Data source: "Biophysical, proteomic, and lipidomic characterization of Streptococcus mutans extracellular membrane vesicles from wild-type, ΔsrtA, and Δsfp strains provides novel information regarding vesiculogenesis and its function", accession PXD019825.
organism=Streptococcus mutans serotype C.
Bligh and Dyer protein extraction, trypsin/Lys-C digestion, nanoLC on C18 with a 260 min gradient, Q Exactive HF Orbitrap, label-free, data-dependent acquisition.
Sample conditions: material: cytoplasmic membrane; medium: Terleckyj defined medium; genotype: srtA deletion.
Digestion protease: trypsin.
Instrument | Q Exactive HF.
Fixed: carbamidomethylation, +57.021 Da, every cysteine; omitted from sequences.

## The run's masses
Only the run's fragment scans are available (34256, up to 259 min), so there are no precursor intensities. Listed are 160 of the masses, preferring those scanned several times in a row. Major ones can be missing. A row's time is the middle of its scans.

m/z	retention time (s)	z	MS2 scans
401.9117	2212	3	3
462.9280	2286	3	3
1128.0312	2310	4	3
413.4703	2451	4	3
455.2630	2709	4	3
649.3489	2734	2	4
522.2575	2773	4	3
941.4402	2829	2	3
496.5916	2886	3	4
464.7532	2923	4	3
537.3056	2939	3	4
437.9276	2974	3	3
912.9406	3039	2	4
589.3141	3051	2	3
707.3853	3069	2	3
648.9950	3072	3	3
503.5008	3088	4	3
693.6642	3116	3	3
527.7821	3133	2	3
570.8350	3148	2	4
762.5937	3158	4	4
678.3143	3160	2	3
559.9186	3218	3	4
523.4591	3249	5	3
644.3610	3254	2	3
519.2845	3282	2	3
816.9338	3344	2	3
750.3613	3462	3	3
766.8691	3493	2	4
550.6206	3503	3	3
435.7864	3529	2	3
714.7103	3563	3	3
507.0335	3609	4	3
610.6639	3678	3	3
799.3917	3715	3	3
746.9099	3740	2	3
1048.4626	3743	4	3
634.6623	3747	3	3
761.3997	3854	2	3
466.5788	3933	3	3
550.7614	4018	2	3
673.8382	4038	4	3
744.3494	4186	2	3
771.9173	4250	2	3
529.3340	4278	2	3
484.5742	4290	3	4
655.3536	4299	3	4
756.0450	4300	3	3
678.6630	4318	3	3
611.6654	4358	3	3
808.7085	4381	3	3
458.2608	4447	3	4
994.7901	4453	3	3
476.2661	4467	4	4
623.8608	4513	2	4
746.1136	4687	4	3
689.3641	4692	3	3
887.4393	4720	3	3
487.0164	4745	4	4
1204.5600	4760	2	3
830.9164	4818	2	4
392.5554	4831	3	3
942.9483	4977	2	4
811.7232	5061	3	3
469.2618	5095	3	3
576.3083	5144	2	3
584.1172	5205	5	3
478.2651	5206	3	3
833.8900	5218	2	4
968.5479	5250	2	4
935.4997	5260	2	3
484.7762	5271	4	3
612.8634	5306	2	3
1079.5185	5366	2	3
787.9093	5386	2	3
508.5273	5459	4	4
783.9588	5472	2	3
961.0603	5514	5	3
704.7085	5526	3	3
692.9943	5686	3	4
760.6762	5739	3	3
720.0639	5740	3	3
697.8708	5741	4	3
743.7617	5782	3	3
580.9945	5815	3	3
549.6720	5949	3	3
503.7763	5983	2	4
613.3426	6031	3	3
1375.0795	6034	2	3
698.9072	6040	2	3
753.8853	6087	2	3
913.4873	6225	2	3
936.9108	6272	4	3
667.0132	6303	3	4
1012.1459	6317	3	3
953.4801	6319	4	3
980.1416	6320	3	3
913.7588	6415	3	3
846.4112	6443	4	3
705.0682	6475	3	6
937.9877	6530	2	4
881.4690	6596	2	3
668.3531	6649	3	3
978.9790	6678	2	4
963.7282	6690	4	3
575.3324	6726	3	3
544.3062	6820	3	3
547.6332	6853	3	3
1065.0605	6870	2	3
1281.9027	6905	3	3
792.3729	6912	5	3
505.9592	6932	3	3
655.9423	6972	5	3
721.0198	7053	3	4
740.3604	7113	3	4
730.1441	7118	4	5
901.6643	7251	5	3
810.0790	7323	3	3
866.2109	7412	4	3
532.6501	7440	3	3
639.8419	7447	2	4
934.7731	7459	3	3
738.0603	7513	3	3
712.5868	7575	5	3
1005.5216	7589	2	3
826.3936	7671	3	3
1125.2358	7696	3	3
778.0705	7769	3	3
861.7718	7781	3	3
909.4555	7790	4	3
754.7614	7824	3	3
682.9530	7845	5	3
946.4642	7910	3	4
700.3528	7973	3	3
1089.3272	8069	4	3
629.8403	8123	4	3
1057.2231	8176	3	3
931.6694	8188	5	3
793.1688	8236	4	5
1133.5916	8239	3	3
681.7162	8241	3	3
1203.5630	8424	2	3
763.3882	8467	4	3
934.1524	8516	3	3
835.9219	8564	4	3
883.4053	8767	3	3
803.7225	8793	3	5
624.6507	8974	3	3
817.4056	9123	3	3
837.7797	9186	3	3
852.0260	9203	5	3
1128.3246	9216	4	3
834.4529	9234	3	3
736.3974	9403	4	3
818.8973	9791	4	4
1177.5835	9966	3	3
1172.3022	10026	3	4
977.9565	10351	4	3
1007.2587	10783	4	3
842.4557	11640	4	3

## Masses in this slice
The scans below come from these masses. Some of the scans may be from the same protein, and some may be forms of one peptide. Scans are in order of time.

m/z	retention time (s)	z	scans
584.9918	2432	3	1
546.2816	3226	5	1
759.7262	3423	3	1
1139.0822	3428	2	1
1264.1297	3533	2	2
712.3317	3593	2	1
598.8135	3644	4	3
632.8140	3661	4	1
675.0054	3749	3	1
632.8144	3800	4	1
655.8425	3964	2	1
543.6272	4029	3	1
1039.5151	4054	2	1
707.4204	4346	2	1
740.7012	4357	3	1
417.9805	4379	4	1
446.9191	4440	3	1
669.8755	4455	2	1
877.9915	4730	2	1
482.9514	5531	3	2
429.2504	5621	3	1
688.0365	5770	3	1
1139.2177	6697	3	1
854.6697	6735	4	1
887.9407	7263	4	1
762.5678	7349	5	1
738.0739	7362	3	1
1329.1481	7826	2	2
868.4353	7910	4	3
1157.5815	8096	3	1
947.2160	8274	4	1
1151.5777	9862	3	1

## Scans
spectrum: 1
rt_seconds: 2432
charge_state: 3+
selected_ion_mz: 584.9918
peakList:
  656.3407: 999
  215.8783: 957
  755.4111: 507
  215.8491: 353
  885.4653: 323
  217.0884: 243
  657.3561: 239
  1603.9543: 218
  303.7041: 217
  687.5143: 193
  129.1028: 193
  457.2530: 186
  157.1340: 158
Peak labels:
m/z 457.25: y4
m/z 656.34: y7 +AGA
m/z 755.41: y8 +V
m/z 885.47: b8
m/z 157.13: a2
Candidate: IAEDKTVQIVAGAPNAR (probable)
From: DUF4479 and tRNA-binding domain-containing protein (IGS65_008790, A0AAX1K243)

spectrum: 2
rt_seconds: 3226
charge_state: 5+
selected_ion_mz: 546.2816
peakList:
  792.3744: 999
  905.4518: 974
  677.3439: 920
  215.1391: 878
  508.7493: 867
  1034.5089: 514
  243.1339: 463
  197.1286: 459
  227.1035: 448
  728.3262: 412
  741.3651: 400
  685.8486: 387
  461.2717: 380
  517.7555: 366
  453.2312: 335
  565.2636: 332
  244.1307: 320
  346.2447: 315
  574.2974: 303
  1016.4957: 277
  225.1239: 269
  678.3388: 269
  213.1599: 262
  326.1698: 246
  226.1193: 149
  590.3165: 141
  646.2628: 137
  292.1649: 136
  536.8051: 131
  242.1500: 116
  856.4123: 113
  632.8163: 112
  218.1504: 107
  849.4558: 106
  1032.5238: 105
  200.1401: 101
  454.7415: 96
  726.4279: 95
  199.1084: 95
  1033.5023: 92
Peak labels:
m/z 218.15: y2 +AK
m/z 346.24: y3 +K
m/z 461.27: y4 +D
m/z 590.32: y5 +E
m/z 677.34: y6 +S
m/z 792.37: y7 +D
m/z 905.45: y8 +L
m/z 453.23: y8++
m/z 1034.51: y9 +Q[Deamidated]
m/z 517.76: y9++
m/z 574.30: y10++ +I
m/z 565.26: b5
m/z 728.33: b6 +Y
m/z 856.41: b7 +K
m/z 741.37: b13++
m/z 200.14: y2-H2O
m/z 1016.50: y9-H2O
m/z 508.75: y9-H2O++
m/z 632.82: b11-H2O++
m/z 199.11: internal PE-CO
m/z 213.16: internal VI
m/z 215.14: internal IQ[Deamidated]-CO
m/z 227.10: internal PE
m/z 243.13: internal IQ[Deamidated]
m/z 244.13: internal KD
m/z 292.16: internal YK
m/z 326.17: internal PEV
Candidate: SAYKDYKPEVTAQVIQ[Deamidated]LDSEDKAK (probable)
From: Foldase protein PrsA (prsA, Q8CVC6)

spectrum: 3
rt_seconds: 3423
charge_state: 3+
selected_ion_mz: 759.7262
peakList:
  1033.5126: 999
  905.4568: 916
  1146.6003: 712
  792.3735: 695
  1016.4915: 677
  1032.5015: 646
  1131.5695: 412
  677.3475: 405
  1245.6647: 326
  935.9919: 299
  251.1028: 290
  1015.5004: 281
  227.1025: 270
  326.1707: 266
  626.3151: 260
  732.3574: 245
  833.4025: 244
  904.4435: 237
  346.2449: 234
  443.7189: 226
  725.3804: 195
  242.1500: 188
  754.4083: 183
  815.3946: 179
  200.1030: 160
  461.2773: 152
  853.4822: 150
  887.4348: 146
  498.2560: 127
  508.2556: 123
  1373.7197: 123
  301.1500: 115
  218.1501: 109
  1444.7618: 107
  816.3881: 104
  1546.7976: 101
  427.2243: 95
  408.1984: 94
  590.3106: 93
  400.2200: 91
Compared with scan 2, the neutral mass is about 450.21 Da lighter. Recurring here: scan 2's y2, y3, y4, y5, y6, y7 and y8.
Peak labels:
m/z 218.15: y2 +AK
m/z 346.24: y3 +K
m/z 461.28: y4 +D
m/z 590.31: y5 +E
m/z 677.35: y6 +S
m/z 792.37: y7 +D
m/z 905.46: y8 +L
m/z 1033.51: y9 +Q
m/z 1146.60: y10 +I
m/z 1245.66: y11 +V
m/z 1373.72: y12 +Q
m/z 1444.76: y13 +A
m/z 935.99: y17++
m/z 732.36: b6
m/z 833.40: b7 +T
m/z 904.44: b8 +A
m/z 1032.50: b9 +Q
m/z 1131.57: b10 +V
m/z 1015.50: y9-H2O
m/z 1016.49: y9-NH3
m/z 508.26: y9-H2O++
m/z 815.39: b7-H2O
m/z 408.20: b7-H2O++
m/z 443.72: b8-H2O++
m/z 251.10: a2
m/z 200.10: internal AQ
m/z 227.10: internal PE
m/z 242.15: internal IQ
m/z 301.15: internal TAQ
m/z 326.17: internal PEV
m/z 400.22: internal VTAQ
m/z 498.26: internal PEVTA
m/z 626.32: internal PEVTAQ
Candidate: DYKPEVTAQVIQLDSEDKAK (secure)
From: Foldase protein PrsA (prsA, Q8CVC6)

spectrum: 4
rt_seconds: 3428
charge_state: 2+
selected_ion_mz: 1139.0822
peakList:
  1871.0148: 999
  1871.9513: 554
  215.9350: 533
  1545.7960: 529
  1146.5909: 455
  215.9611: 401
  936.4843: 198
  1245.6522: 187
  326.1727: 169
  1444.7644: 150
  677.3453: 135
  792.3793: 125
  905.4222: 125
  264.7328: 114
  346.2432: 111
The same neutral mass as scan 3, at another charge and at about the same time. The peaks in common include that scan's y3, y6, y7, y10, y11 and y13.
Peak labels:
m/z 346.24: y3 +KAK
m/z 677.35: y6 +SED
m/z 792.38: y7 +D
m/z 1146.59: y10 +IQL
m/z 1245.65: y11 +V
m/z 1444.76: y13 +AQ
m/z 1545.80: y14 +T
Candidate: DYKPEVTAQVIQLDSEDKAK (probable)
From: Foldase protein PrsA (prsA, Q8CVC6)

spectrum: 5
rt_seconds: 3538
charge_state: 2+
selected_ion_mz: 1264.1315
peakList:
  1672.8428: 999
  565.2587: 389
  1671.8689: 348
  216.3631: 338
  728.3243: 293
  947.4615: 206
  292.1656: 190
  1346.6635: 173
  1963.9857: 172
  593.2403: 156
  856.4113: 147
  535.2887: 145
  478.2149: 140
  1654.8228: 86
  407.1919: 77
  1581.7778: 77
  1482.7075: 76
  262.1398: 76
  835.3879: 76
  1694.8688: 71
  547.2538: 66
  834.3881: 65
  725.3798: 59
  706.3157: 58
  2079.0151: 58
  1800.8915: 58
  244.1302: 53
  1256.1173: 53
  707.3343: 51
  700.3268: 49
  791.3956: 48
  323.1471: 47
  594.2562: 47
Compared with scan 2, this peptide measures about 200.12 Da lighter. Shared peaks include scan 2's b5, b6 and b7. Moved by the same mass: scan 2's y9 to 834.39 (y7 here).
Peak labels:
m/z 262.14: y2 +DK
m/z 478.21: y4 +SE
m/z 593.24: y5 +D
m/z 706.32: y6 +L
m/z 834.39: y7 +Q
m/z 947.46: y8 +I
m/z 1346.66: y12
m/z 1671.87: y15 +PEV
m/z 565.26: b5
m/z 728.32: b6 +Y
m/z 856.41: b7 +K
m/z 244.13: y2-H2O
m/z 1654.82: y15-NH3
m/z 547.25: b5-H2O
m/z 700.33: a6
m/z 292.17: internal YK
m/z 407.19: internal YKD
m/z 535.29: internal KDYK
Candidate: SAYKDYKPEVTAQVIQLDSEDK (probable)
From: Foldase protein PrsA (prsA, Q8CVC6)

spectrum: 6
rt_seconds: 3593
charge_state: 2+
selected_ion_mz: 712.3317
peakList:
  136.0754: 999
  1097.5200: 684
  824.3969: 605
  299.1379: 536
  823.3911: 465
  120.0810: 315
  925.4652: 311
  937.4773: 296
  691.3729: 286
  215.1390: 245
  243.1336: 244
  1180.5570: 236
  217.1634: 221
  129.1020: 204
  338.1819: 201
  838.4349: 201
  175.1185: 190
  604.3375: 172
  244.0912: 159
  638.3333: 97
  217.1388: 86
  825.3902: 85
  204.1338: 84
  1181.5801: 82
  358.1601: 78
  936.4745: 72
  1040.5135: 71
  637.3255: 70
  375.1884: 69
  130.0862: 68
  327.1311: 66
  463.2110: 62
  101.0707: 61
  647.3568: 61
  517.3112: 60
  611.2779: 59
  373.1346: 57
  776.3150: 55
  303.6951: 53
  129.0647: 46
Peak labels:
m/z 175.12: y1 +R
m/z 517.31: y5
m/z 604.34: y6 +S
m/z 691.37: y7 +S
m/z 838.43: y8 +F
m/z 925.47: y9 +S
m/z 1040.51: y10 +D
m/z 1097.52: y11 +G
m/z 327.13: b2 +YY
m/z 299.14: a2
m/z 120.08: immonium F
m/z 136.08: immonium Y
Candidate: YYGDSFSSALASR (probable)
From: Foldase protein PrsA (prsA, Q8CVC6)
Probably mixed in: IEDQLGEVAEYR, 2+, precursor 711.35. Ions: b2 243.13, y2 338.18, b3 358.16, y5 637.33, y7 823.39, y8 936.47

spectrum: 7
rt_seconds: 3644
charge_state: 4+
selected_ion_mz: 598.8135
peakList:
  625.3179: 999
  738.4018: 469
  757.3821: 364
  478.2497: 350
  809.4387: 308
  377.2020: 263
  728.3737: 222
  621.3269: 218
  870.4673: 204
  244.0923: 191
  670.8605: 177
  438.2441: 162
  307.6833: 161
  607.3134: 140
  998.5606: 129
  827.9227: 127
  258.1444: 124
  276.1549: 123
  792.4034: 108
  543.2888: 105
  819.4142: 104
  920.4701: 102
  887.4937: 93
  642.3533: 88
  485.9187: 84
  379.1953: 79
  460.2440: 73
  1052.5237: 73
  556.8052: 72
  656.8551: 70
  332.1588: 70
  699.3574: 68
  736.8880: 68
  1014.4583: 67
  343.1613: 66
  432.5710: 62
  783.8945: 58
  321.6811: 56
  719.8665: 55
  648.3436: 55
Peak labels:
m/z 276.15: y2 +EK
m/z 377.20: y3 +T
m/z 819.41: y14++
m/z 642.35: b6
m/z 321.68: b6++
m/z 556.81: b10++
m/z 621.33: b11++ +E
m/z 656.86: b12++ +A
m/z 258.14: y2-H2O
m/z 625.32: b6-NH3
m/z 738.40: b7-NH3
Candidate: LKDIGDIVEQ[Deamidated]EAKNIYGQTEK (outside chance); or LKDIGDIVEQEAKN[Deamidated]IYGQTEK (outside chance)
From: histidine kinase (IGS65_002630, A0AAX1K4U5), if the peptide is right

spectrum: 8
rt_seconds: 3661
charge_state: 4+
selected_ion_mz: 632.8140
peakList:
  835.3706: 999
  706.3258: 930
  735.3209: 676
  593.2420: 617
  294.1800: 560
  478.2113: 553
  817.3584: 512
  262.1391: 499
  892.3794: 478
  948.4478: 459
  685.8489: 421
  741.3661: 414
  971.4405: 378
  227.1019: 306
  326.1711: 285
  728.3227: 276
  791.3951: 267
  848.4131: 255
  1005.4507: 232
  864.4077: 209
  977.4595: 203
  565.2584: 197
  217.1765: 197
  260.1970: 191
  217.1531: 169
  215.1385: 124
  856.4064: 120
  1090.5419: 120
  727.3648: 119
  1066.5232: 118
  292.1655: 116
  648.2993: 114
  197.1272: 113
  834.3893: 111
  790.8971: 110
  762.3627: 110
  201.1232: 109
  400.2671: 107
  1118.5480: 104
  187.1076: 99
Compared with scan 5, the neutral mass is about 0.98 Da heavier. Shared peaks include scan 5's b5, b6, b7, y2, y4, y5 and y6. Shifted by that mass: scan 5's y7 to 835.37, y8 to 948.45.
Peak labels:
m/z 262.14: y2 +DK
m/z 478.21: y4 +SE
m/z 593.24: y5 +D
m/z 706.33: y6 +L
m/z 835.37: y7 +Q[Deamidated]
m/z 948.45: y8 +I
m/z 565.26: b5
m/z 728.32: b6 +Y
m/z 856.41: b7 +K
m/z 741.37: b13++
m/z 790.90: b14++ +V
m/z 817.36: y7-H2O
m/z 201.12: internal VT
m/z 227.10: internal PE
m/z 292.17: internal YK
m/z 326.17: internal PEV
Candidate: SAYKDYKPEVTAQVIQ[Deamidated]LDSEDK (probable)
From: Foldase protein PrsA (prsA, Q8CVC6)

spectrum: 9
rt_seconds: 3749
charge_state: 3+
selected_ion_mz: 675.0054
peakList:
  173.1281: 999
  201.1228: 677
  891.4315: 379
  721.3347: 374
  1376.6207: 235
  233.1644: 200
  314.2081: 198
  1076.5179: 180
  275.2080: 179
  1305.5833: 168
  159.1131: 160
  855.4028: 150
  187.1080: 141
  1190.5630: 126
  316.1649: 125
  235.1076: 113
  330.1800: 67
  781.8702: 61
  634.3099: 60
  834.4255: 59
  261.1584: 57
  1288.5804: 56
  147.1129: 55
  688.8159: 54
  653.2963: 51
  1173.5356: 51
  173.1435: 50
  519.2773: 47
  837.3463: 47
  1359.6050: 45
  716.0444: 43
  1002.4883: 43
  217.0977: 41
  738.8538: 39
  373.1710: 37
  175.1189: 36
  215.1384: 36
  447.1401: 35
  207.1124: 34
Peak labels:
m/z 147.11: y1 +K
m/z 275.21: y2 +K
m/z 519.28: y4 +ED
m/z 634.31: y5 +D
m/z 721.33: y6 +S
m/z 834.43: y7 +I
m/z 891.43: y8 +G
m/z 1076.52: y10 +GQ
m/z 1190.56: y11 +N
m/z 1305.58: y12 +D
m/z 653.30: y12++
m/z 1376.62: y13 +A
m/z 688.82: y13++
m/z 781.87: y15++ +SV
m/z 855.40: y16++ +F
m/z 201.12: b2 +SL
m/z 314.21: b3 +I
m/z 187.11: y3-NH3++
m/z 1002.49: y9-NH3
m/z 1173.54: y11-NH3
m/z 1288.58: y12-NH3
m/z 1359.61: y13-NH3
m/z 173.13: a2
m/z 207.11: internal FS-CO
m/z 217.10: internal FS-H2O
m/z 233.16: internal IF-CO
m/z 235.11: internal FS
m/z 261.16: internal IF
m/z 373.17: internal EDK
Candidate: SLIFSVADNGQGISDEDKK (secure)
From: histidine kinase (IGS65_002630, A0AAX1K4U5)

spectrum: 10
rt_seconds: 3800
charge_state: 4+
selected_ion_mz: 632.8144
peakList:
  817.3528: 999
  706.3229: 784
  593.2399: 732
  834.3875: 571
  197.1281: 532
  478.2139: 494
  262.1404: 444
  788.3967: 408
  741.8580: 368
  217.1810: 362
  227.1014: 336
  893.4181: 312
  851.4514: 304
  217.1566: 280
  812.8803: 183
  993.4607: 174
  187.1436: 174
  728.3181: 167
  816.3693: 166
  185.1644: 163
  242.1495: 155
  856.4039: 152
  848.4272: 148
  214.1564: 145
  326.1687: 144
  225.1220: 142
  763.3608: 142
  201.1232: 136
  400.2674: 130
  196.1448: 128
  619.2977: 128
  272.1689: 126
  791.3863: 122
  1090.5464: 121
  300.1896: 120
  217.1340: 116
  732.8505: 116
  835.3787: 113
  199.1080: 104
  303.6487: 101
The same precursor as scan 8, but 2 min later. A modification may sit on another residue here, which would move the fragments between the two sites. Shared peaks include scan 8's b6, b7, y2, y4, y5 and y6.
Peak labels:
m/z 262.14: y2 +DK
m/z 478.21: y4 +SE
m/z 593.24: y5 +D
m/z 706.32: y6 +L
m/z 834.39: y7 +Q
m/z 788.40: y14++
m/z 728.32: b6
m/z 856.40: b7 +K
m/z 741.86: b13++
m/z 791.39: b14++ +V
m/z 816.37: y7-H2O
m/z 817.35: y7-NH3
m/z 732.85: b13-H2O++
m/z 199.11: internal PE-CO
m/z 201.12: internal VT
m/z 214.16: internal IQ-CO
m/z 227.10: internal PE
m/z 242.15: internal IQ
m/z 326.17: internal PEV
Candidate: SAYKDYKPEVTAQ[Deamidated]VIQLDSEDK (probable)
From: Foldase protein PrsA (prsA, Q8CVC6)

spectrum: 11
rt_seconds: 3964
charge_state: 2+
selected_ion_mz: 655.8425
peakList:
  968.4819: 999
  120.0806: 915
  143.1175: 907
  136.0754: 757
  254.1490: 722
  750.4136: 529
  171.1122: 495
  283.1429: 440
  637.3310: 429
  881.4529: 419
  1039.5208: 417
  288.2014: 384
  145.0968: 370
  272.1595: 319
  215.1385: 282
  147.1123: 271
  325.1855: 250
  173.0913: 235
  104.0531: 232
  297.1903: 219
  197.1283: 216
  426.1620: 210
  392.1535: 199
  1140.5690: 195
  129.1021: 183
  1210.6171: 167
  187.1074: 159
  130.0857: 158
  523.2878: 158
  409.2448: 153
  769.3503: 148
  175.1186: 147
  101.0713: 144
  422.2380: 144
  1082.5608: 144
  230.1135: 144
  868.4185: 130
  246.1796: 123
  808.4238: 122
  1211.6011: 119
Peak labels:
m/z 147.11: y1 +K
m/z 246.18: y2 +V
m/z 409.24: y3 +Y
m/z 523.29: y4 +N
m/z 637.33: y5 +N
m/z 750.41: y6 +I
m/z 881.45: y7 +M
m/z 968.48: y8 +S
m/z 1039.52: y9 +A
m/z 1140.57: y10 +T
m/z 171.11: b2 +GL
m/z 272.16: b3 +T
m/z 129.10: y1-H2O
m/z 130.09: y1-NH3
m/z 254.15: b3-H2O
m/z 325.19: b4-H2O
m/z 143.12: a2
m/z 145.10: internal TA-CO
m/z 173.09: internal TA
m/z 197.13: internal LT-H2O
m/z 215.14: internal LT
m/z 392.15: internal NNY
m/z 104.05: immonium M
m/z 136.08: immonium Y
Candidate: GLTASMINNYVK (secure)
From: DUF1836 domain-containing protein (IGS65_003490, A0AAX1K5D8)

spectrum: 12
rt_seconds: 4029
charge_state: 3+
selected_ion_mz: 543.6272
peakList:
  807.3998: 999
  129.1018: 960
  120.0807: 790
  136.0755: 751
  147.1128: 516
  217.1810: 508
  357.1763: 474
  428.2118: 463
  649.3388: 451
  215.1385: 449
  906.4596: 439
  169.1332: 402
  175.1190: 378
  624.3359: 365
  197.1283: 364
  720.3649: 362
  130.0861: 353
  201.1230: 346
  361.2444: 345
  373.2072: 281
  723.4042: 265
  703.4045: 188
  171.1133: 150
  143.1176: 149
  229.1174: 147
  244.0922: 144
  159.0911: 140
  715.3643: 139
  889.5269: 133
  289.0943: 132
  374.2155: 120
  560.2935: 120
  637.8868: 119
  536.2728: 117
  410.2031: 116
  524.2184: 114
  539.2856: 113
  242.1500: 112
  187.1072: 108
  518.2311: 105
Peak labels:
m/z 147.11: y1 +K
m/z 361.24: y3 +TL
m/z 649.34: y5 +CQ
m/z 720.36: y6 +A
m/z 807.40: y7 +S
m/z 906.46: y8 +V
m/z 244.09: b2 +QD
m/z 357.18: b3 +I
m/z 428.21: b4 +A
m/z 624.34: b6 +PV
m/z 723.40: b7 +V
m/z 129.10: y1-H2O
m/z 130.09: y1-NH3
m/z 410.20: b4-H2O
m/z 169.13: internal PV-CO
m/z 187.11: internal VS
m/z 197.13: internal PV
m/z 201.12: internal DI-CO
m/z 215.14: internal TL
m/z 229.12: internal DI
m/z 289.09: internal CQ
Candidate: QDIAPVVVSACQTLK (secure)
From: DUF1836 domain-containing protein (IGS65_003490, A0AAX1K5D8)

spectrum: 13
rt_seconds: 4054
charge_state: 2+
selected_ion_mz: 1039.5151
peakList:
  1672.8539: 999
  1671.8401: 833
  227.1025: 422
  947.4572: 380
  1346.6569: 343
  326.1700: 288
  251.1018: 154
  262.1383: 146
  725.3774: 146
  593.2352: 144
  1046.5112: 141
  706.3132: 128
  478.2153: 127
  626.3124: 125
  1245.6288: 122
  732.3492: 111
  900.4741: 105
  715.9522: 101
Against scan 4, this peptide measures about 199.13 Da lighter. Moved by the same mass: scan 4's y6 to 478.22 (y4 here), y7 to 593.24 (y5 here), y10 to 947.46 (y8 here), y11 to 1046.51 (y9 here), y13 to 1245.63 (y11 here).
Peak labels:
m/z 262.14: y2 +DK
m/z 478.22: y4 +SE
m/z 593.24: y5 +D
m/z 706.31: y6 +L
m/z 947.46: y8 +IQ
m/z 1046.51: y9 +V
m/z 1245.63: y11 +AQ
m/z 1346.66: y12 +T
m/z 1671.84: y15 +PEV
m/z 900.47: y16++ +K
m/z 732.35: b6
m/z 251.10: a2
m/z 227.10: internal PE
m/z 326.17: internal PEV
m/z 626.31: internal PEVTAQ
m/z 1672.85: y15 isotope
Candidate: DYKPEVTAQVIQLDSEDK (secure)
From: Foldase protein PrsA (prsA, Q8CVC6)

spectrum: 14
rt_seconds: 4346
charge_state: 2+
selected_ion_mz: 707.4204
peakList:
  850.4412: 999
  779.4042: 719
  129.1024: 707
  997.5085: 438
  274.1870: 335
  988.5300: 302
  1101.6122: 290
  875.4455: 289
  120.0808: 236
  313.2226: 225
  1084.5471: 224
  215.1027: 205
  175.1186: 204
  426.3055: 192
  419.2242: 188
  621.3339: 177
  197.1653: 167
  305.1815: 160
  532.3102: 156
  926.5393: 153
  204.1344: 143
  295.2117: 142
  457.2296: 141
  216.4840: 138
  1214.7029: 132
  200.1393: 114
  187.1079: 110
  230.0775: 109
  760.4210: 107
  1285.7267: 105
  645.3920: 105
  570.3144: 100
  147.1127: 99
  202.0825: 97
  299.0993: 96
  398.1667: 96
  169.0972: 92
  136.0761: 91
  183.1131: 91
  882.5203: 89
Peak labels:
m/z 147.11: y1 +K
m/z 204.13: y2 +G
m/z 305.18: y3 +T
m/z 419.22: y4 +N
m/z 532.31: y5 +L
m/z 645.39: y6 +I
m/z 760.42: y7 +D
m/z 875.45: y8 +D
m/z 988.53: y9 +I
m/z 1101.61: y10 +L
m/z 1214.70: y11 +I
m/z 1285.73: y12 +A
m/z 200.14: b2 +KA
m/z 313.22: b3 +I
m/z 426.31: b4 +L
m/z 882.52: b8
m/z 129.10: y1-H2O
m/z 187.11: y2-NH3
m/z 183.11: b2-NH3
m/z 295.21: b3-H2O
m/z 457.23: internal LIDD
Candidate: KAILIDDILNTGK (secure)
From: Putative ribose-phosphate pyrophosphokinase 2 (prs2, Q8DU94)
Probably mixed in: VDNSFAASFAEVR, 2+, precursor 706.85. Ions: y1 175.12, b2 215.10, y2 274.19, y5 621.33, y7 779.40, y8 850.44, y9 997.51, y10 1084.55

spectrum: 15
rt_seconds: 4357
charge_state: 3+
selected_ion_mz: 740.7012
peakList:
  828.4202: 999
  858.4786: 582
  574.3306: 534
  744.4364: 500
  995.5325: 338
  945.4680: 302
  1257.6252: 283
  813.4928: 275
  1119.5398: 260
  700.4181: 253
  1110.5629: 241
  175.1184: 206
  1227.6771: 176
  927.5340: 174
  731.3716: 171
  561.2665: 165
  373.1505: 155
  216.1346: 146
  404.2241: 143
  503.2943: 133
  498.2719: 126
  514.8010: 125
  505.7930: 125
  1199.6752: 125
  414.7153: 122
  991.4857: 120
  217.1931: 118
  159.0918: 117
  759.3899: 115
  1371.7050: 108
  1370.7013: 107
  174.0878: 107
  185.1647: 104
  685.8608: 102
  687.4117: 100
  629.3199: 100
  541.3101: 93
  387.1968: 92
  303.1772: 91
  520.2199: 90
Peak labels: none
Candidate: no peptide assigned
Some peaks fit a peptide that may have been co-isolated: NSKGEWFLFDHNGIAVTGAR, 3+, precursor 740.37. Ions: y1 175.12, y3 303.18, b4 387.20, y4 404.22, y5 503.29, y6 574.33, y7 687.41, y8 744.44, y9 858.48, y10 995.53, y11 1110.56, y12 1257.63

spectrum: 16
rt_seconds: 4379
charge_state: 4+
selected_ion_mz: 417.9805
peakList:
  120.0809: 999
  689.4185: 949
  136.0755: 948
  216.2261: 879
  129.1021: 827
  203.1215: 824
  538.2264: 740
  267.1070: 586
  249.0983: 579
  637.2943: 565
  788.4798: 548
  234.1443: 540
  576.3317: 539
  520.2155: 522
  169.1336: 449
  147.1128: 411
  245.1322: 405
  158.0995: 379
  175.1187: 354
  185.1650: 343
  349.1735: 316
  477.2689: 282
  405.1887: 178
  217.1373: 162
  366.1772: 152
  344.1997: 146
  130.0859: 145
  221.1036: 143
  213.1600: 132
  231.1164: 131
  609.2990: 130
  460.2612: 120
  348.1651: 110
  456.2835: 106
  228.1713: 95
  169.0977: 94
Peak labels:
m/z 147.11: y1 +K
m/z 234.14: y2 +S
m/z 349.17: y3 +D
m/z 477.27: y4 +K
m/z 576.33: y5 +V
m/z 689.42: y6 +I
m/z 788.48: y7 +V
m/z 460.26: y8++ +M
m/z 267.11: b2 +EH
m/z 366.18: b3 +V
m/z 538.23: b5 +GD
m/z 637.29: b6 +V
m/z 129.10: y1-H2O
m/z 130.09: y1-NH3
m/z 249.10: b2-H2O
m/z 348.17: b3-H2O
m/z 405.19: b4-H2O
m/z 520.22: b5-H2O
m/z 609.30: a6
m/z 185.17: internal VL-CO
m/z 203.12: internal MV-CO
m/z 213.16: internal VL
m/z 217.14: internal LM-CO
m/z 228.17: internal VK
m/z 231.12: internal MV
m/z 245.13: internal LM
m/z 344.20: internal VLM
m/z 456.28: internal IVKD
Candidate: EHVGDVLMVIVKDSK (secure)
From: DUF4479 and tRNA-binding domain-containing protein (IGS65_008790, A0AAX1K243)

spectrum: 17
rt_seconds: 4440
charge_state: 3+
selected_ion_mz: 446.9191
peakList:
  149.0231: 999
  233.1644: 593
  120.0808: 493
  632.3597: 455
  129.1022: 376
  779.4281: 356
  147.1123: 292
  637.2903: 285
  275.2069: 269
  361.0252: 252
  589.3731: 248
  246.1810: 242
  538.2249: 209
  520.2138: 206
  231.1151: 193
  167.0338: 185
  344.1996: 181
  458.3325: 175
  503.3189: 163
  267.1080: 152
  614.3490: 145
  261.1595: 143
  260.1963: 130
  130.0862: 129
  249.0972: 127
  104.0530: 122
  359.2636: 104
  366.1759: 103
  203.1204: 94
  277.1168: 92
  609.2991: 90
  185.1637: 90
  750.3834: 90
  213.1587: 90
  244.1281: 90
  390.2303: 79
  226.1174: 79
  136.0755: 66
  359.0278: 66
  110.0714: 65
Against scan 16, this peptide measures about 330.16 Da lighter. The peaks in common include scan 16's b2, b3, b5, b6 and y1. Shifted by that mass: scan 16's y5 to 246.18 (y2 here), y6 to 359.26 (y3 here), y7 to 458.33 (y4 here).
Peak labels:
m/z 147.11: y1 +K
m/z 246.18: y2 +V
m/z 359.26: y3 +I
m/z 458.33: y4 +V
m/z 589.37: y5 +M
m/z 267.11: b2 +EH
m/z 366.18: b3 +V
m/z 538.22: b5 +GD
m/z 637.29: b6 +V
m/z 750.38: b7 +L
m/z 129.10: y1-H2O
m/z 130.09: y1-NH3
m/z 249.10: b2-H2O
m/z 520.21: b5-H2O
m/z 609.30: a6
m/z 344.20: internal VLM
m/z 104.05: immonium M
m/z 110.07: immonium H
Candidate: EHVGDVLMVIVK (secure)
From: DUF4479 and tRNA-binding domain-containing protein (IGS65_008790, A0AAX1K243)

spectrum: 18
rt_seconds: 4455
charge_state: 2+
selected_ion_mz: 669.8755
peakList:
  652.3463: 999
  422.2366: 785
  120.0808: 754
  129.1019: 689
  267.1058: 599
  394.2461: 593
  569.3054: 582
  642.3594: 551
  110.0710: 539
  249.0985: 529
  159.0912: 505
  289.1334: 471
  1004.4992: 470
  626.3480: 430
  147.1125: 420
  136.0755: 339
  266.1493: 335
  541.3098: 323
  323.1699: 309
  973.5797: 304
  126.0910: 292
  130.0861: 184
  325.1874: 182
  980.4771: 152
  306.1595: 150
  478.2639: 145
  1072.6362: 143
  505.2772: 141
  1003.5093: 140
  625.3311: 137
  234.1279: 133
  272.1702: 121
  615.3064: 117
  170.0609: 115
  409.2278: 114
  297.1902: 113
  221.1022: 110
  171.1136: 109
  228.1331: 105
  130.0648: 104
Peak labels:
m/z 147.11: y1 +K
m/z 973.58: y9
m/z 1072.64: y10 +V
m/z 267.11: b2 +EH
m/z 980.48: b9
m/z 129.10: y1-H2O
m/z 130.09: y1-NH3
m/z 249.10: b2-H2O
m/z 110.07: immonium H
Candidate: EHVGDVLMVIVK (probable)
From: DUF4479 and tRNA-binding domain-containing protein (IGS65_008790, A0AAX1K243)

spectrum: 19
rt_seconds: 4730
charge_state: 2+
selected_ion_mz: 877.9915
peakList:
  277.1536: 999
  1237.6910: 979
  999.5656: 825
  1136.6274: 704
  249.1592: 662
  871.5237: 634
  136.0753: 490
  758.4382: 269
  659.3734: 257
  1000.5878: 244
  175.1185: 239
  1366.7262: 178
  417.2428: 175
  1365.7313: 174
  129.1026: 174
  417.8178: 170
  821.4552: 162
Peak labels:
m/z 175.12: y1 +R
m/z 417.24: y3 +LE
m/z 659.37: y5 +LE
m/z 758.44: y6 +V
m/z 871.52: y7 +L
m/z 999.57: y8 +Q
m/z 1136.63: y9 +H
m/z 1237.69: y10 +T
m/z 1365.73: y11 +Q
m/z 821.46: y13++ +YL
m/z 277.15: b2 +LY
m/z 249.16: a2
m/z 136.08: immonium Y
m/z 1366.73: y11 isotope
Candidate: LYLQTHQLVLELER (secure)
From: DUF1836 domain-containing protein (IGS65_003490, A0AAX1K5D8)

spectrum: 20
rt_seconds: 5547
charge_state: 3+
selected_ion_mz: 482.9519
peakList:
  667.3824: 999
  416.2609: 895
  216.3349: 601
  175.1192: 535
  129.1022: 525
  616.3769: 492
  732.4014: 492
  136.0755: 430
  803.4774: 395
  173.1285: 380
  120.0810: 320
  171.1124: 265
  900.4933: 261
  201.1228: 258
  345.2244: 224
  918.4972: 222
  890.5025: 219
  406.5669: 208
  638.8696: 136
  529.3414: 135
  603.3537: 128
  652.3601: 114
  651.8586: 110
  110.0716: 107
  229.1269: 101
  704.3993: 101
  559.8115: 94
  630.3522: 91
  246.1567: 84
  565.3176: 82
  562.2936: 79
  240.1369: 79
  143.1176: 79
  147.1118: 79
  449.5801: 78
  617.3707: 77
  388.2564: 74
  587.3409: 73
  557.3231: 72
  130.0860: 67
Peak labels: none
Candidate: no peptide assigned

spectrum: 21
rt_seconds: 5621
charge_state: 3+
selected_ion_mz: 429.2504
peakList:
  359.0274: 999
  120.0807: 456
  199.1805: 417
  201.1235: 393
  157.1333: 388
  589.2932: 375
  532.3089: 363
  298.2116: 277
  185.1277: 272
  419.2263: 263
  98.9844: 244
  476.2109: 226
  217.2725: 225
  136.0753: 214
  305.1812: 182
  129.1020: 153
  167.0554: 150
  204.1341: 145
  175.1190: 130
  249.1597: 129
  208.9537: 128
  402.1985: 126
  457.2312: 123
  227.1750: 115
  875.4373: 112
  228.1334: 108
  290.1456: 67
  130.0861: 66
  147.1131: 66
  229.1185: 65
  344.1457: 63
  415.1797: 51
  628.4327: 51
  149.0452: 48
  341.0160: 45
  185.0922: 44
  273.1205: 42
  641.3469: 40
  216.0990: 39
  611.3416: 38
Compared with scan 14, this peptide measures about 128.10 Da lighter. The peaks in common include that scan's y1, y2, y3, y4, y5 and y8. Moved by the same mass: scan 14's b3 to 185.13 (b2 here), b4 to 298.21 (b3 here).
Peak labels:
m/z 147.11: y1 +K
m/z 204.13: y2 +G
m/z 305.18: y3 +T
m/z 419.23: y4 +N
m/z 532.31: y5 +L
m/z 875.44: y8 +DDI
m/z 185.13: b2 +AI
m/z 298.21: b3 +L
m/z 641.35: b6 +IDD
m/z 129.10: y1-H2O
m/z 130.09: y1-NH3
m/z 402.20: y4-NH3
m/z 157.13: a2
m/z 273.12: internal NTG
m/z 344.15: internal IDD
m/z 457.23: internal LIDD
Candidate: AILIDDILNTGK (secure)
From: Putative ribose-phosphate pyrophosphokinase 2 (prs2, Q8DU94)

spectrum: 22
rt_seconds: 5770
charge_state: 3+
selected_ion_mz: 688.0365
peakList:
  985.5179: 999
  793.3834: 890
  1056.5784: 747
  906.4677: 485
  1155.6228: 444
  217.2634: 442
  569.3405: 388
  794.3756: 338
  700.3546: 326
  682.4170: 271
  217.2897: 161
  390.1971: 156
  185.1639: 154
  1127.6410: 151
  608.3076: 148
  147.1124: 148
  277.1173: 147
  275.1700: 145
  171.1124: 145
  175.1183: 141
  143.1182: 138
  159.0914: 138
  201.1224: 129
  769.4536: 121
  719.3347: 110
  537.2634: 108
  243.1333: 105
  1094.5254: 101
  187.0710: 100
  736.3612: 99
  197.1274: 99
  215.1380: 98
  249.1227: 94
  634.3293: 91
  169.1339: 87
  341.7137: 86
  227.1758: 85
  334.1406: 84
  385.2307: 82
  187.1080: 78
Peak labels:
m/z 147.11: y1 +K
m/z 275.17: y3 +AG
m/z 390.20: y4 +D
m/z 537.26: y5 +F
m/z 608.31: y6 +A
m/z 736.36: y7 +Q
m/z 793.38: y8 +G
m/z 906.47: y9 +I
m/z 569.34: b5
m/z 682.42: b6 +L
m/z 341.71: b6++
m/z 769.45: b7 +S
m/z 385.23: b7++
m/z 985.52: b9 +TD
m/z 1056.58: b10 +A
m/z 1155.62: b11 +V
m/z 187.11: y2-NH3
m/z 719.33: y7-NH3
m/z 1127.64: a11
m/z 143.12: internal GI-CO
m/z 171.11: internal GI
m/z 187.07: internal DA
m/z 201.12: internal LS
m/z 215.14: internal IE-CO
m/z 227.18: internal II
m/z 243.13: internal IE
m/z 334.14: internal AFD
Candidate: RGIIELSTDAVIGQAFDAGK with an M+1 precursor (secure)
From: DUF4479 and tRNA-binding domain-containing protein (IGS65_008790, A0AAX1K243)

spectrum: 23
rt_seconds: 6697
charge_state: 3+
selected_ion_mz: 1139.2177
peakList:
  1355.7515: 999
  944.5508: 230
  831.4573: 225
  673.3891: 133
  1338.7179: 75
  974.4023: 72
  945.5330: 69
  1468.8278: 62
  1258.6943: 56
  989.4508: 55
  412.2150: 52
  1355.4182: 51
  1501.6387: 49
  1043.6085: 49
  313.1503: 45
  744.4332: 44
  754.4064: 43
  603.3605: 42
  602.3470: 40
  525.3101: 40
Peak labels:
m/z 602.35: y5
m/z 673.39: y6 +A
m/z 744.43: y7 +A
m/z 831.46: y8 +S
m/z 944.55: y9 +L
m/z 1043.61: y10 +V
m/z 1258.69: y12 +SQ
m/z 1355.75: y13 +P
m/z 1468.83: y14 +L
m/z 989.45: b9
m/z 1501.64: b13
m/z 974.40: b18++
m/z 1338.72: y13-NH3
m/z 313.15: internal PSQ
m/z 412.22: internal NLPS
Candidate: DNTKGDKTEYSFDSGSTNLPSQVLSAALNLDK (probable)
From: Foldase protein PrsA (prsA, Q8CVC6)

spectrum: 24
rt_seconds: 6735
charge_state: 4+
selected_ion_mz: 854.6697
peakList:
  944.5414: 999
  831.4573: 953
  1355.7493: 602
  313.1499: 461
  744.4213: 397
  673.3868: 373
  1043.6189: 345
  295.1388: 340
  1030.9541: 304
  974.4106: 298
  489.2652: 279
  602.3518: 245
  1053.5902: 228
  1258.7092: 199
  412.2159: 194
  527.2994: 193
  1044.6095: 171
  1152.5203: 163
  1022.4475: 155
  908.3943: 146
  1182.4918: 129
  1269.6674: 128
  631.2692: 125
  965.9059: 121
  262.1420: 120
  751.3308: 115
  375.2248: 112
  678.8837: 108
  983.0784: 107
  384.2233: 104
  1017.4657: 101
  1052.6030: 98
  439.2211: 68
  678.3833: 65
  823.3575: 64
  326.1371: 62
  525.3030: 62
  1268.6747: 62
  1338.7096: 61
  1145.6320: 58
The same neutral mass as scan 23, at another charge. Recurring here: that scan's y5, y6, y7, y8, y9, y10, y12 and y13.
Peak labels:
m/z 262.14: y2 +DK
m/z 375.22: y3 +L
m/z 489.27: y4 +N
m/z 602.35: y5 +L
m/z 673.39: y6 +A
m/z 744.42: y7 +A
m/z 831.46: y8 +S
m/z 944.54: y9 +L
m/z 1043.62: y10 +V
m/z 1258.71: y12 +SQ
m/z 1355.75: y13 +P
m/z 678.38: y13++
m/z 631.27: b6
m/z 1152.52: b10
m/z 751.33: b13++ +SFD
m/z 823.36: b15++ +SG
m/z 974.41: b18++ +STN
m/z 1030.95: b19++ +L
m/z 1338.71: y13-NH3
m/z 908.39: b17-H2O++
m/z 965.91: b18-NH3++
m/z 1022.45: b19-NH3++
m/z 295.14: internal PSQ-H2O
m/z 313.15: internal PSQ
m/z 525.30: internal PSQVL
Candidate: DNTKGDKTEYSFDSGSTNLPSQVLSAALNLDK (secure)
From: Foldase protein PrsA (prsA, Q8CVC6)

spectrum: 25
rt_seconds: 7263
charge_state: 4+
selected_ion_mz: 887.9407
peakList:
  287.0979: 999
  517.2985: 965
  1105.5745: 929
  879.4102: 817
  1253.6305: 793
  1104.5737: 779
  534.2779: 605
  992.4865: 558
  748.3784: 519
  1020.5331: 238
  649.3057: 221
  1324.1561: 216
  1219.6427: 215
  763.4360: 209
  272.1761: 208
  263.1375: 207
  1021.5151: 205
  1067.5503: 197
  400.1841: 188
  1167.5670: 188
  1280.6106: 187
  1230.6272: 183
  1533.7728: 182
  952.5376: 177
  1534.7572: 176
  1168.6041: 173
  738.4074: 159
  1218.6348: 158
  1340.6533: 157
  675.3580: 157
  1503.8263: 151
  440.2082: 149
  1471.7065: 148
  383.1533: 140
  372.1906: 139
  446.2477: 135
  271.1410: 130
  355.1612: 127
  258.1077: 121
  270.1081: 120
Peak labels:
m/z 534.28: y4
m/z 649.31: y5 +D
m/z 748.38: y6 +V
m/z 879.41: y7 +M
m/z 440.21: y7++
m/z 992.49: y8 +I
m/z 1105.57: y9 +L
m/z 1533.77: y12 +WEL
m/z 1104.57: y18++
m/z 287.10: b3 +GND
m/z 400.18: b4 +I
m/z 383.15: b4-NH3
m/z 1534.76: b27-H2O++
m/z 263.14: internal YV
Candidate: GNDIYVIQSTSYPVNNHLWELLIMVDACKR (probable)
From: Putative ribose-phosphate pyrophosphokinase 2 (prs2, Q8DU94)

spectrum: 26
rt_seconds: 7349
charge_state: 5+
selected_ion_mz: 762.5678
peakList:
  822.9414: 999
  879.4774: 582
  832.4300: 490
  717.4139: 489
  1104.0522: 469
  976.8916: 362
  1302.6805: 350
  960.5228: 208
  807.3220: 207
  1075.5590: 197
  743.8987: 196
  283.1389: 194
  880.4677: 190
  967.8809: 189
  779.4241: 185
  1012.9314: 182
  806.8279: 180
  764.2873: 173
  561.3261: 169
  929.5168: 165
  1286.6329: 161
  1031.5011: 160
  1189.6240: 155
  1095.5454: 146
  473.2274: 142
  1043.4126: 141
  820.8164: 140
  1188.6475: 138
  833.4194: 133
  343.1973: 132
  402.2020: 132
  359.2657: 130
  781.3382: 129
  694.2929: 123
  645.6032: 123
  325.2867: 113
Peak labels:
m/z 359.27: y3 +VIK
m/z 561.33: y5 +SD
m/z 717.41: y7 +GV
m/z 832.43: y8 +D
m/z 960.52: y9 +K
m/z 1075.56: y10 +D
m/z 1188.65: y11 +L
m/z 1302.68: y12 +N
m/z 743.90: y14++ +AL
m/z 779.42: y15++ +A
m/z 822.94: y16++ +S
m/z 879.48: y17++ +L
m/z 402.20: b4
m/z 694.29: b6 +EY
m/z 781.34: b7 +S
m/z 764.29: b14++
m/z 820.82: b15++ +L
m/z 976.89: b18++ +PSQ
m/z 283.14: b3-H2O
m/z 967.88: b18-H2O++
m/z 343.20: internal LSAA
Candidate: GDKTEYSFDSGSTNLPSQVLSAALNLDKDGVSDVIK and a calcium ion in place of two protons (+37.947 Da), position not fixed by the fragments (probable)
From: Foldase protein PrsA (prsA, Q8CVC6)

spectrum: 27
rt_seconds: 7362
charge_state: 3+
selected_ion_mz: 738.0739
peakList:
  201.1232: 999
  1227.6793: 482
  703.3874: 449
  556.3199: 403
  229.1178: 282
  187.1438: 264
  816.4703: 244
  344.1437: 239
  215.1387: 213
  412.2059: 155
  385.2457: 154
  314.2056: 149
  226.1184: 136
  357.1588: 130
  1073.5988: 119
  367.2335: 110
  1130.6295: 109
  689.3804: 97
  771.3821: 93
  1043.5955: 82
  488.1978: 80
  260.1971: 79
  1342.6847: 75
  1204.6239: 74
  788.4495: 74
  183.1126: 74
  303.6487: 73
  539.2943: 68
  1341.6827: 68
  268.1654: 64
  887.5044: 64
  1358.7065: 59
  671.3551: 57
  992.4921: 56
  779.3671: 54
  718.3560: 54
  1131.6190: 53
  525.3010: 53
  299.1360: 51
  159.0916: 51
Peak labels:
m/z 556.32: y5
m/z 703.39: y6 +F
m/z 816.47: y7 +I
m/z 1043.60: y10 +GGL
m/z 1130.63: y11 +S
m/z 1227.68: y12 +P
m/z 1358.71: y13 +M
m/z 215.14: b2 +TI
m/z 314.21: b3 +V
m/z 385.25: b4 +A
m/z 539.29: y5-NH3
m/z 1341.68: y13-NH3
m/z 671.36: y13-NH3++
m/z 367.23: b4-H2O
m/z 187.14: a2
m/z 226.12: internal PGA
m/z 268.17: internal LPG
m/z 299.14: internal PSGG
m/z 357.16: internal PGAM
m/z 488.20: internal PGAMM
m/z 525.30: internal PSGGLI
m/z 1342.68: y13-NH3 isotope
Candidate: TIVALPGAMMPSGGLIFPGNLR (probable)
From: DUF4479 and tRNA-binding domain-containing protein (IGS65_008790, A0AAX1K243)
Probably mixed in: DLDIENGIHMWVVSDNLLK, 3+, precursor 737.71. Ions: b2 229.12, y2 260.20, b3 344.14, y6 689.38, y7 788.45, y9 1073.60

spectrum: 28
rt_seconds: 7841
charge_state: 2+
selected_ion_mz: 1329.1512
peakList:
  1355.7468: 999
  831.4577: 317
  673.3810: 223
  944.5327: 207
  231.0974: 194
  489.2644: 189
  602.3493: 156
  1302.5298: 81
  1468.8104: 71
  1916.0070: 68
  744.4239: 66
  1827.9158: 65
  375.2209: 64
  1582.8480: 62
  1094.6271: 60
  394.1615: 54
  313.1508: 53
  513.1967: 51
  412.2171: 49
Against scan 23, the neutral mass is about 758.34 Da lighter. Shared peaks include that scan's y5, y6, y7, y8, y9, y13 and y14.
Peak labels:
m/z 375.22: y3 +LDK
m/z 489.26: y4 +N
m/z 602.35: y5 +L
m/z 673.38: y6 +A
m/z 744.42: y7 +A
m/z 831.46: y8 +S
m/z 944.53: y9 +L
m/z 1355.75: y13
m/z 1468.81: y14 +L
m/z 231.10: b2 +TE
m/z 394.16: b3 +Y
m/z 1302.53: b12
m/z 313.15: internal PSQ
m/z 412.22: internal NLPS
m/z 513.20: internal YSFD
Candidate: TEYSFDSGSTNLPSQVLSAALNLDK (probable)
From: Foldase protein PrsA (prsA, Q8CVC6)

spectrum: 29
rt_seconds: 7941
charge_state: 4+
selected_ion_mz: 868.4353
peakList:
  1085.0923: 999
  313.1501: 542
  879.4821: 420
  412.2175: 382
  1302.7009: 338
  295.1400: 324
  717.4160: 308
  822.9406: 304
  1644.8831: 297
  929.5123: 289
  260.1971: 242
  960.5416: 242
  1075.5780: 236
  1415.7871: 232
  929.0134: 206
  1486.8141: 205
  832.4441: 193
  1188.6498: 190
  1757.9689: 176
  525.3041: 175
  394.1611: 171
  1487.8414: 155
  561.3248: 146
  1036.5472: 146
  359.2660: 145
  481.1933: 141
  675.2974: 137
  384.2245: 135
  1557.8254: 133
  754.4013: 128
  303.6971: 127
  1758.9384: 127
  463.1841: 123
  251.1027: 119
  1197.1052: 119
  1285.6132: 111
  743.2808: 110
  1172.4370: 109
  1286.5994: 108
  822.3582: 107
Compared with scan 28, the neutral mass is about 813.42 Da heavier. Recurring here: scan 28's b3. Shifted by that mass: that scan's y3 to 1188.65 (y11 here), y4 to 1302.70 (y12 here), y5 to 1415.79 (y13 here), y6 to 1486.81 (y14 here), y8 to 1644.88 (y16 here).
Peak labels:
m/z 260.20: y2 +IK
m/z 359.27: y3 +V
m/z 561.32: y5 +SD
m/z 717.42: y7 +GV
m/z 832.44: y8 +D
m/z 960.54: y9 +K
m/z 1188.65: y11 +LD
m/z 1302.70: y12 +N
m/z 1415.79: y13 +L
m/z 1486.81: y14 +A
m/z 1644.88: y16 +SA
m/z 822.94: y16++
m/z 1757.97: y17 +L
m/z 879.48: y17++
m/z 929.01: y18++ +V
m/z 1085.09: y21++ +PSQ
m/z 394.16: b3 +TEY
m/z 481.19: b4 +S
m/z 743.28: b6 +FD
m/z 463.18: b4-H2O
m/z 1172.44: b11-NH3
m/z 251.10: internal YS
m/z 295.14: internal PSQ-H2O
m/z 313.15: internal PSQ
m/z 412.22: internal NLPS
m/z 525.30: internal PSQVL
m/z 929.51: y18++ isotope
Candidate: TEYSFDSGSTNLPSQVLSAALNLDKDGVSDVIK (secure)
From: Foldase protein PrsA (prsA, Q8CVC6)

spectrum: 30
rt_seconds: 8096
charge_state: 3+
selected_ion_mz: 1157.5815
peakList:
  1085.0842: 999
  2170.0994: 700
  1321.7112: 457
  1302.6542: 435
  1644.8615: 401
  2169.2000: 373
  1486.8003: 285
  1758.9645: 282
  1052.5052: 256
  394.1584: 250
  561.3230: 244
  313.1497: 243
The same neutral mass as scan 29, at another charge, but 3 min later. The peaks in common include that scan's b3, y5, y14, y16 and y21++.
Peak labels:
m/z 561.32: y5
m/z 1486.80: y14
m/z 1644.86: y16 +SA
m/z 1085.08: y21++
m/z 394.16: b3 +TEY
m/z 313.15: internal PSQ
Candidate: TEYSFDSGSTNLPSQVLSAALNLDKDGVSDVIK (uncertain)
From: Foldase protein PrsA (prsA, Q8CVC6), if the peptide is right

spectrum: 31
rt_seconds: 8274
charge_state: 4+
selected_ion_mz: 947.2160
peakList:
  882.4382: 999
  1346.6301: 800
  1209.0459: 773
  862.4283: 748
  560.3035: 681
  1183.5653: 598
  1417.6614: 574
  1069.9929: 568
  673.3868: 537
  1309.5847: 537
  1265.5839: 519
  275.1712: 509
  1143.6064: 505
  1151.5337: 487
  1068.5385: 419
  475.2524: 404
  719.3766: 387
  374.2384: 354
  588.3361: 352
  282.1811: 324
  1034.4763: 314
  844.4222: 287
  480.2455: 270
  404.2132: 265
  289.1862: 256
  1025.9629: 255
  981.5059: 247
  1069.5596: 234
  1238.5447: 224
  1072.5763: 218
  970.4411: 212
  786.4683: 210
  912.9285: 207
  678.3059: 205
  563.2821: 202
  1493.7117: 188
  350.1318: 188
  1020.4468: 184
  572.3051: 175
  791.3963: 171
Peak labels:
m/z 275.17: y3 +AGK
m/z 374.24: y4 +V
m/z 560.30: y6 +GE
m/z 673.39: y7 +I
m/z 786.47: y8 +I
m/z 912.93: y17++
m/z 970.44: y18++ +D
m/z 1034.48: y19++ +Q
m/z 1069.99: y20++ +A
m/z 1151.53: y21++ +Y
m/z 1209.05: y22++ +D
m/z 1265.58: y23++ +I
m/z 563.28: b5
m/z 791.40: b7 +LD
m/z 862.43: b8 +A
m/z 1072.58: b10 +PI
m/z 1143.61: b11 +A
m/z 1025.96: y19-NH3++
m/z 844.42: b8-H2O
m/z 282.18: internal API
m/z 350.13: internal DYA
Candidate: SLAQYLDAPIAIIDYAQDDDSSREEGYIIGEVAGK (secure)
From: Putative ribose-phosphate pyrophosphokinase 2 (prs2, Q8DU94)
Probably mixed in: AKYGEEPNMFAALAYDSVYMIADAAK, 3+, precursor 947.12. Ions: y3 289.19, y4 404.21, y5 475.25, y6 588.34, b6 678.31, y7 719.38, y8 882.44, y9 981.51, b9 1020.45, y10 1068.54, y11 1183.57, b11 1238.54, b12 1309.58, y12 1346.63, y13 1417.66, b14 1493.71

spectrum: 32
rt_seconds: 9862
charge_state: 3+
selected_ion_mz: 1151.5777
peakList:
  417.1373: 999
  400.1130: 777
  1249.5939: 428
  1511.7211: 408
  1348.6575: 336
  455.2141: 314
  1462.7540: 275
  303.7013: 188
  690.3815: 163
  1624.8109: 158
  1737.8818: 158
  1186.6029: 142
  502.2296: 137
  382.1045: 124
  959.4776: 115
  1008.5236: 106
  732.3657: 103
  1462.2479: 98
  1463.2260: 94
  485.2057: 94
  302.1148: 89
Peak labels:
m/z 690.38: y7
m/z 1249.59: y12
m/z 1348.66: y13 +V
m/z 1511.72: y14 +Y
m/z 1624.81: y15 +L
m/z 1737.88: y16 +L
m/z 1462.25: y26++
m/z 302.11: b2 +WD
m/z 417.14: b3 +D
m/z 455.21: internal DLPE
m/z 1462.75: y26++ isotope
Candidate: WDDLPELDLYLDQVLLYVNQTTDAAASKDK (probable)
From: DUF1836 domain-containing protein (IGS65_003490, A0AAX1K5D8)

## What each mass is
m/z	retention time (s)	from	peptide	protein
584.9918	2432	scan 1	IAEDKTVQIVAGAPNAR	DUF4479 and tRNA-binding domain-containing protein (A0AAX1K243)
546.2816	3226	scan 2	SAYKDYKPEVTAQVIQ[Deamidated]LDSEDKAK	prsA
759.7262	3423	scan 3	DYKPEVTAQVIQLDSEDKAK	prsA
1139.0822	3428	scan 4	DYKPEVTAQVIQLDSEDKAK	prsA
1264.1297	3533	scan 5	SAYKDYKPEVTAQVIQLDSEDK	prsA
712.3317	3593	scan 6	YYGDSFSSALASR	prsA
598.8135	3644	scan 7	LKDIGDIVEQ[Deamidated]EAKNIYGQTEK (only a guess)	histidine kinase (A0AAX1K4U5), if the peptide is right
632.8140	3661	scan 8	SAYKDYKPEVTAQVIQ[Deamidated]LDSEDK	prsA
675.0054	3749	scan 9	SLIFSVADNGQGISDEDKK	histidine kinase (A0AAX1K4U5)
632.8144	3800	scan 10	SAYKDYKPEVTAQ[Deamidated]VIQLDSEDK	prsA
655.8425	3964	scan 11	GLTASMINNYVK	DUF1836 domain-containing protein (A0AAX1K5D8)
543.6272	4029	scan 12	QDIAPVVVSACQTLK	DUF1836 domain-containing protein (A0AAX1K5D8)
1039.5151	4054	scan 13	DYKPEVTAQVIQLDSEDK	prsA
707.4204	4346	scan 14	KAILIDDILNTGK	prs2
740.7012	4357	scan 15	no label	-
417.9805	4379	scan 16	EHVGDVLMVIVKDSK	DUF4479 and tRNA-binding domain-containing protein (A0AAX1K243)
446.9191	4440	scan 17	EHVGDVLMVIVK	DUF4479 and tRNA-binding domain-containing protein (A0AAX1K243)
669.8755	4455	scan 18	EHVGDVLMVIVK	DUF4479 and tRNA-binding domain-containing protein (A0AAX1K243)
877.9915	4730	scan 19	LYLQTHQLVLELER	DUF1836 domain-containing protein (A0AAX1K5D8)
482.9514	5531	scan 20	no label	-
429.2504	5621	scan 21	AILIDDILNTGK	prs2
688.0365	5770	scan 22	RGIIELSTDAVIGQAFDAGK with an M+1 precursor	DUF4479 and tRNA-binding domain-containing protein (A0AAX1K243)
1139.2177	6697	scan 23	DNTKGDKTEYSFDSGSTNLPSQVLSAALNLDK	prsA
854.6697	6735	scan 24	DNTKGDKTEYSFDSGSTNLPSQVLSAALNLDK	prsA
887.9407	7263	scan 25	GNDIYVIQSTSYPVNNHLWELLIMVDACKR	prs2
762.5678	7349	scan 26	GDKTEYSFDSGSTNLPSQVLSAALNLDKDGVSDVIK + a calcium ion in place of two protons (+37.947 Da) (site open)	prsA
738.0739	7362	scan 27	TIVALPGAMMPSGGLIFPGNLR	DUF4479 and tRNA-binding domain-containing protein (A0AAX1K243)
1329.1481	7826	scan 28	TEYSFDSGSTNLPSQVLSAALNLDK	prsA
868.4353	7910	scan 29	TEYSFDSGSTNLPSQVLSAALNLDKDGVSDVIK	prsA
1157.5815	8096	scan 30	TEYSFDSGSTNLPSQVLSAALNLDKDGVSDVIK (uncertain)	prsA, if the peptide is right
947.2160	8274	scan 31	SLAQYLDAPIAIIDYAQDDDSSREEGYIIGEVAGK	prs2
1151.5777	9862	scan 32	WDDLPELDLYLDQVLLYVNQTTDAAASKDK	DUF1836 domain-containing protein (A0AAX1K5D8)

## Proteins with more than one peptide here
- Scans 1, 16, 17, 18, 22 and 27: 5 peptides of DUF4479 and tRNA-binding domain-containing protein (IGS65_008790, A0AAX1K243). These scans cover residues 8-22, 120-136, 141-162 and 185-204 of its 208 residues.
- Scans 2, 3, 4, 5, 6, 8, 10, 13, 23, 24, 26, 28 and 29: 9 peptides of Foldase protein PrsA (prsA, Q8CVC6). These scans cover residues 90-102, 138-161 and 180-219 of its 333 residues. Scan 30 may belong here too.
- Scans 11, 12, 19 and 32: 4 peptides of DUF1836 domain-containing protein (IGS65_003490, A0AAX1K5D8). These scans cover residues 9-50 and 115-143 of its 156 residues.
- Scans 14, 21, 25 and 31: 4 peptides of Putative ribose-phosphate pyrophosphokinase 2 (prs2, Q8DU94). These scans cover residues 56-85 and 186-233 of its 326 residues.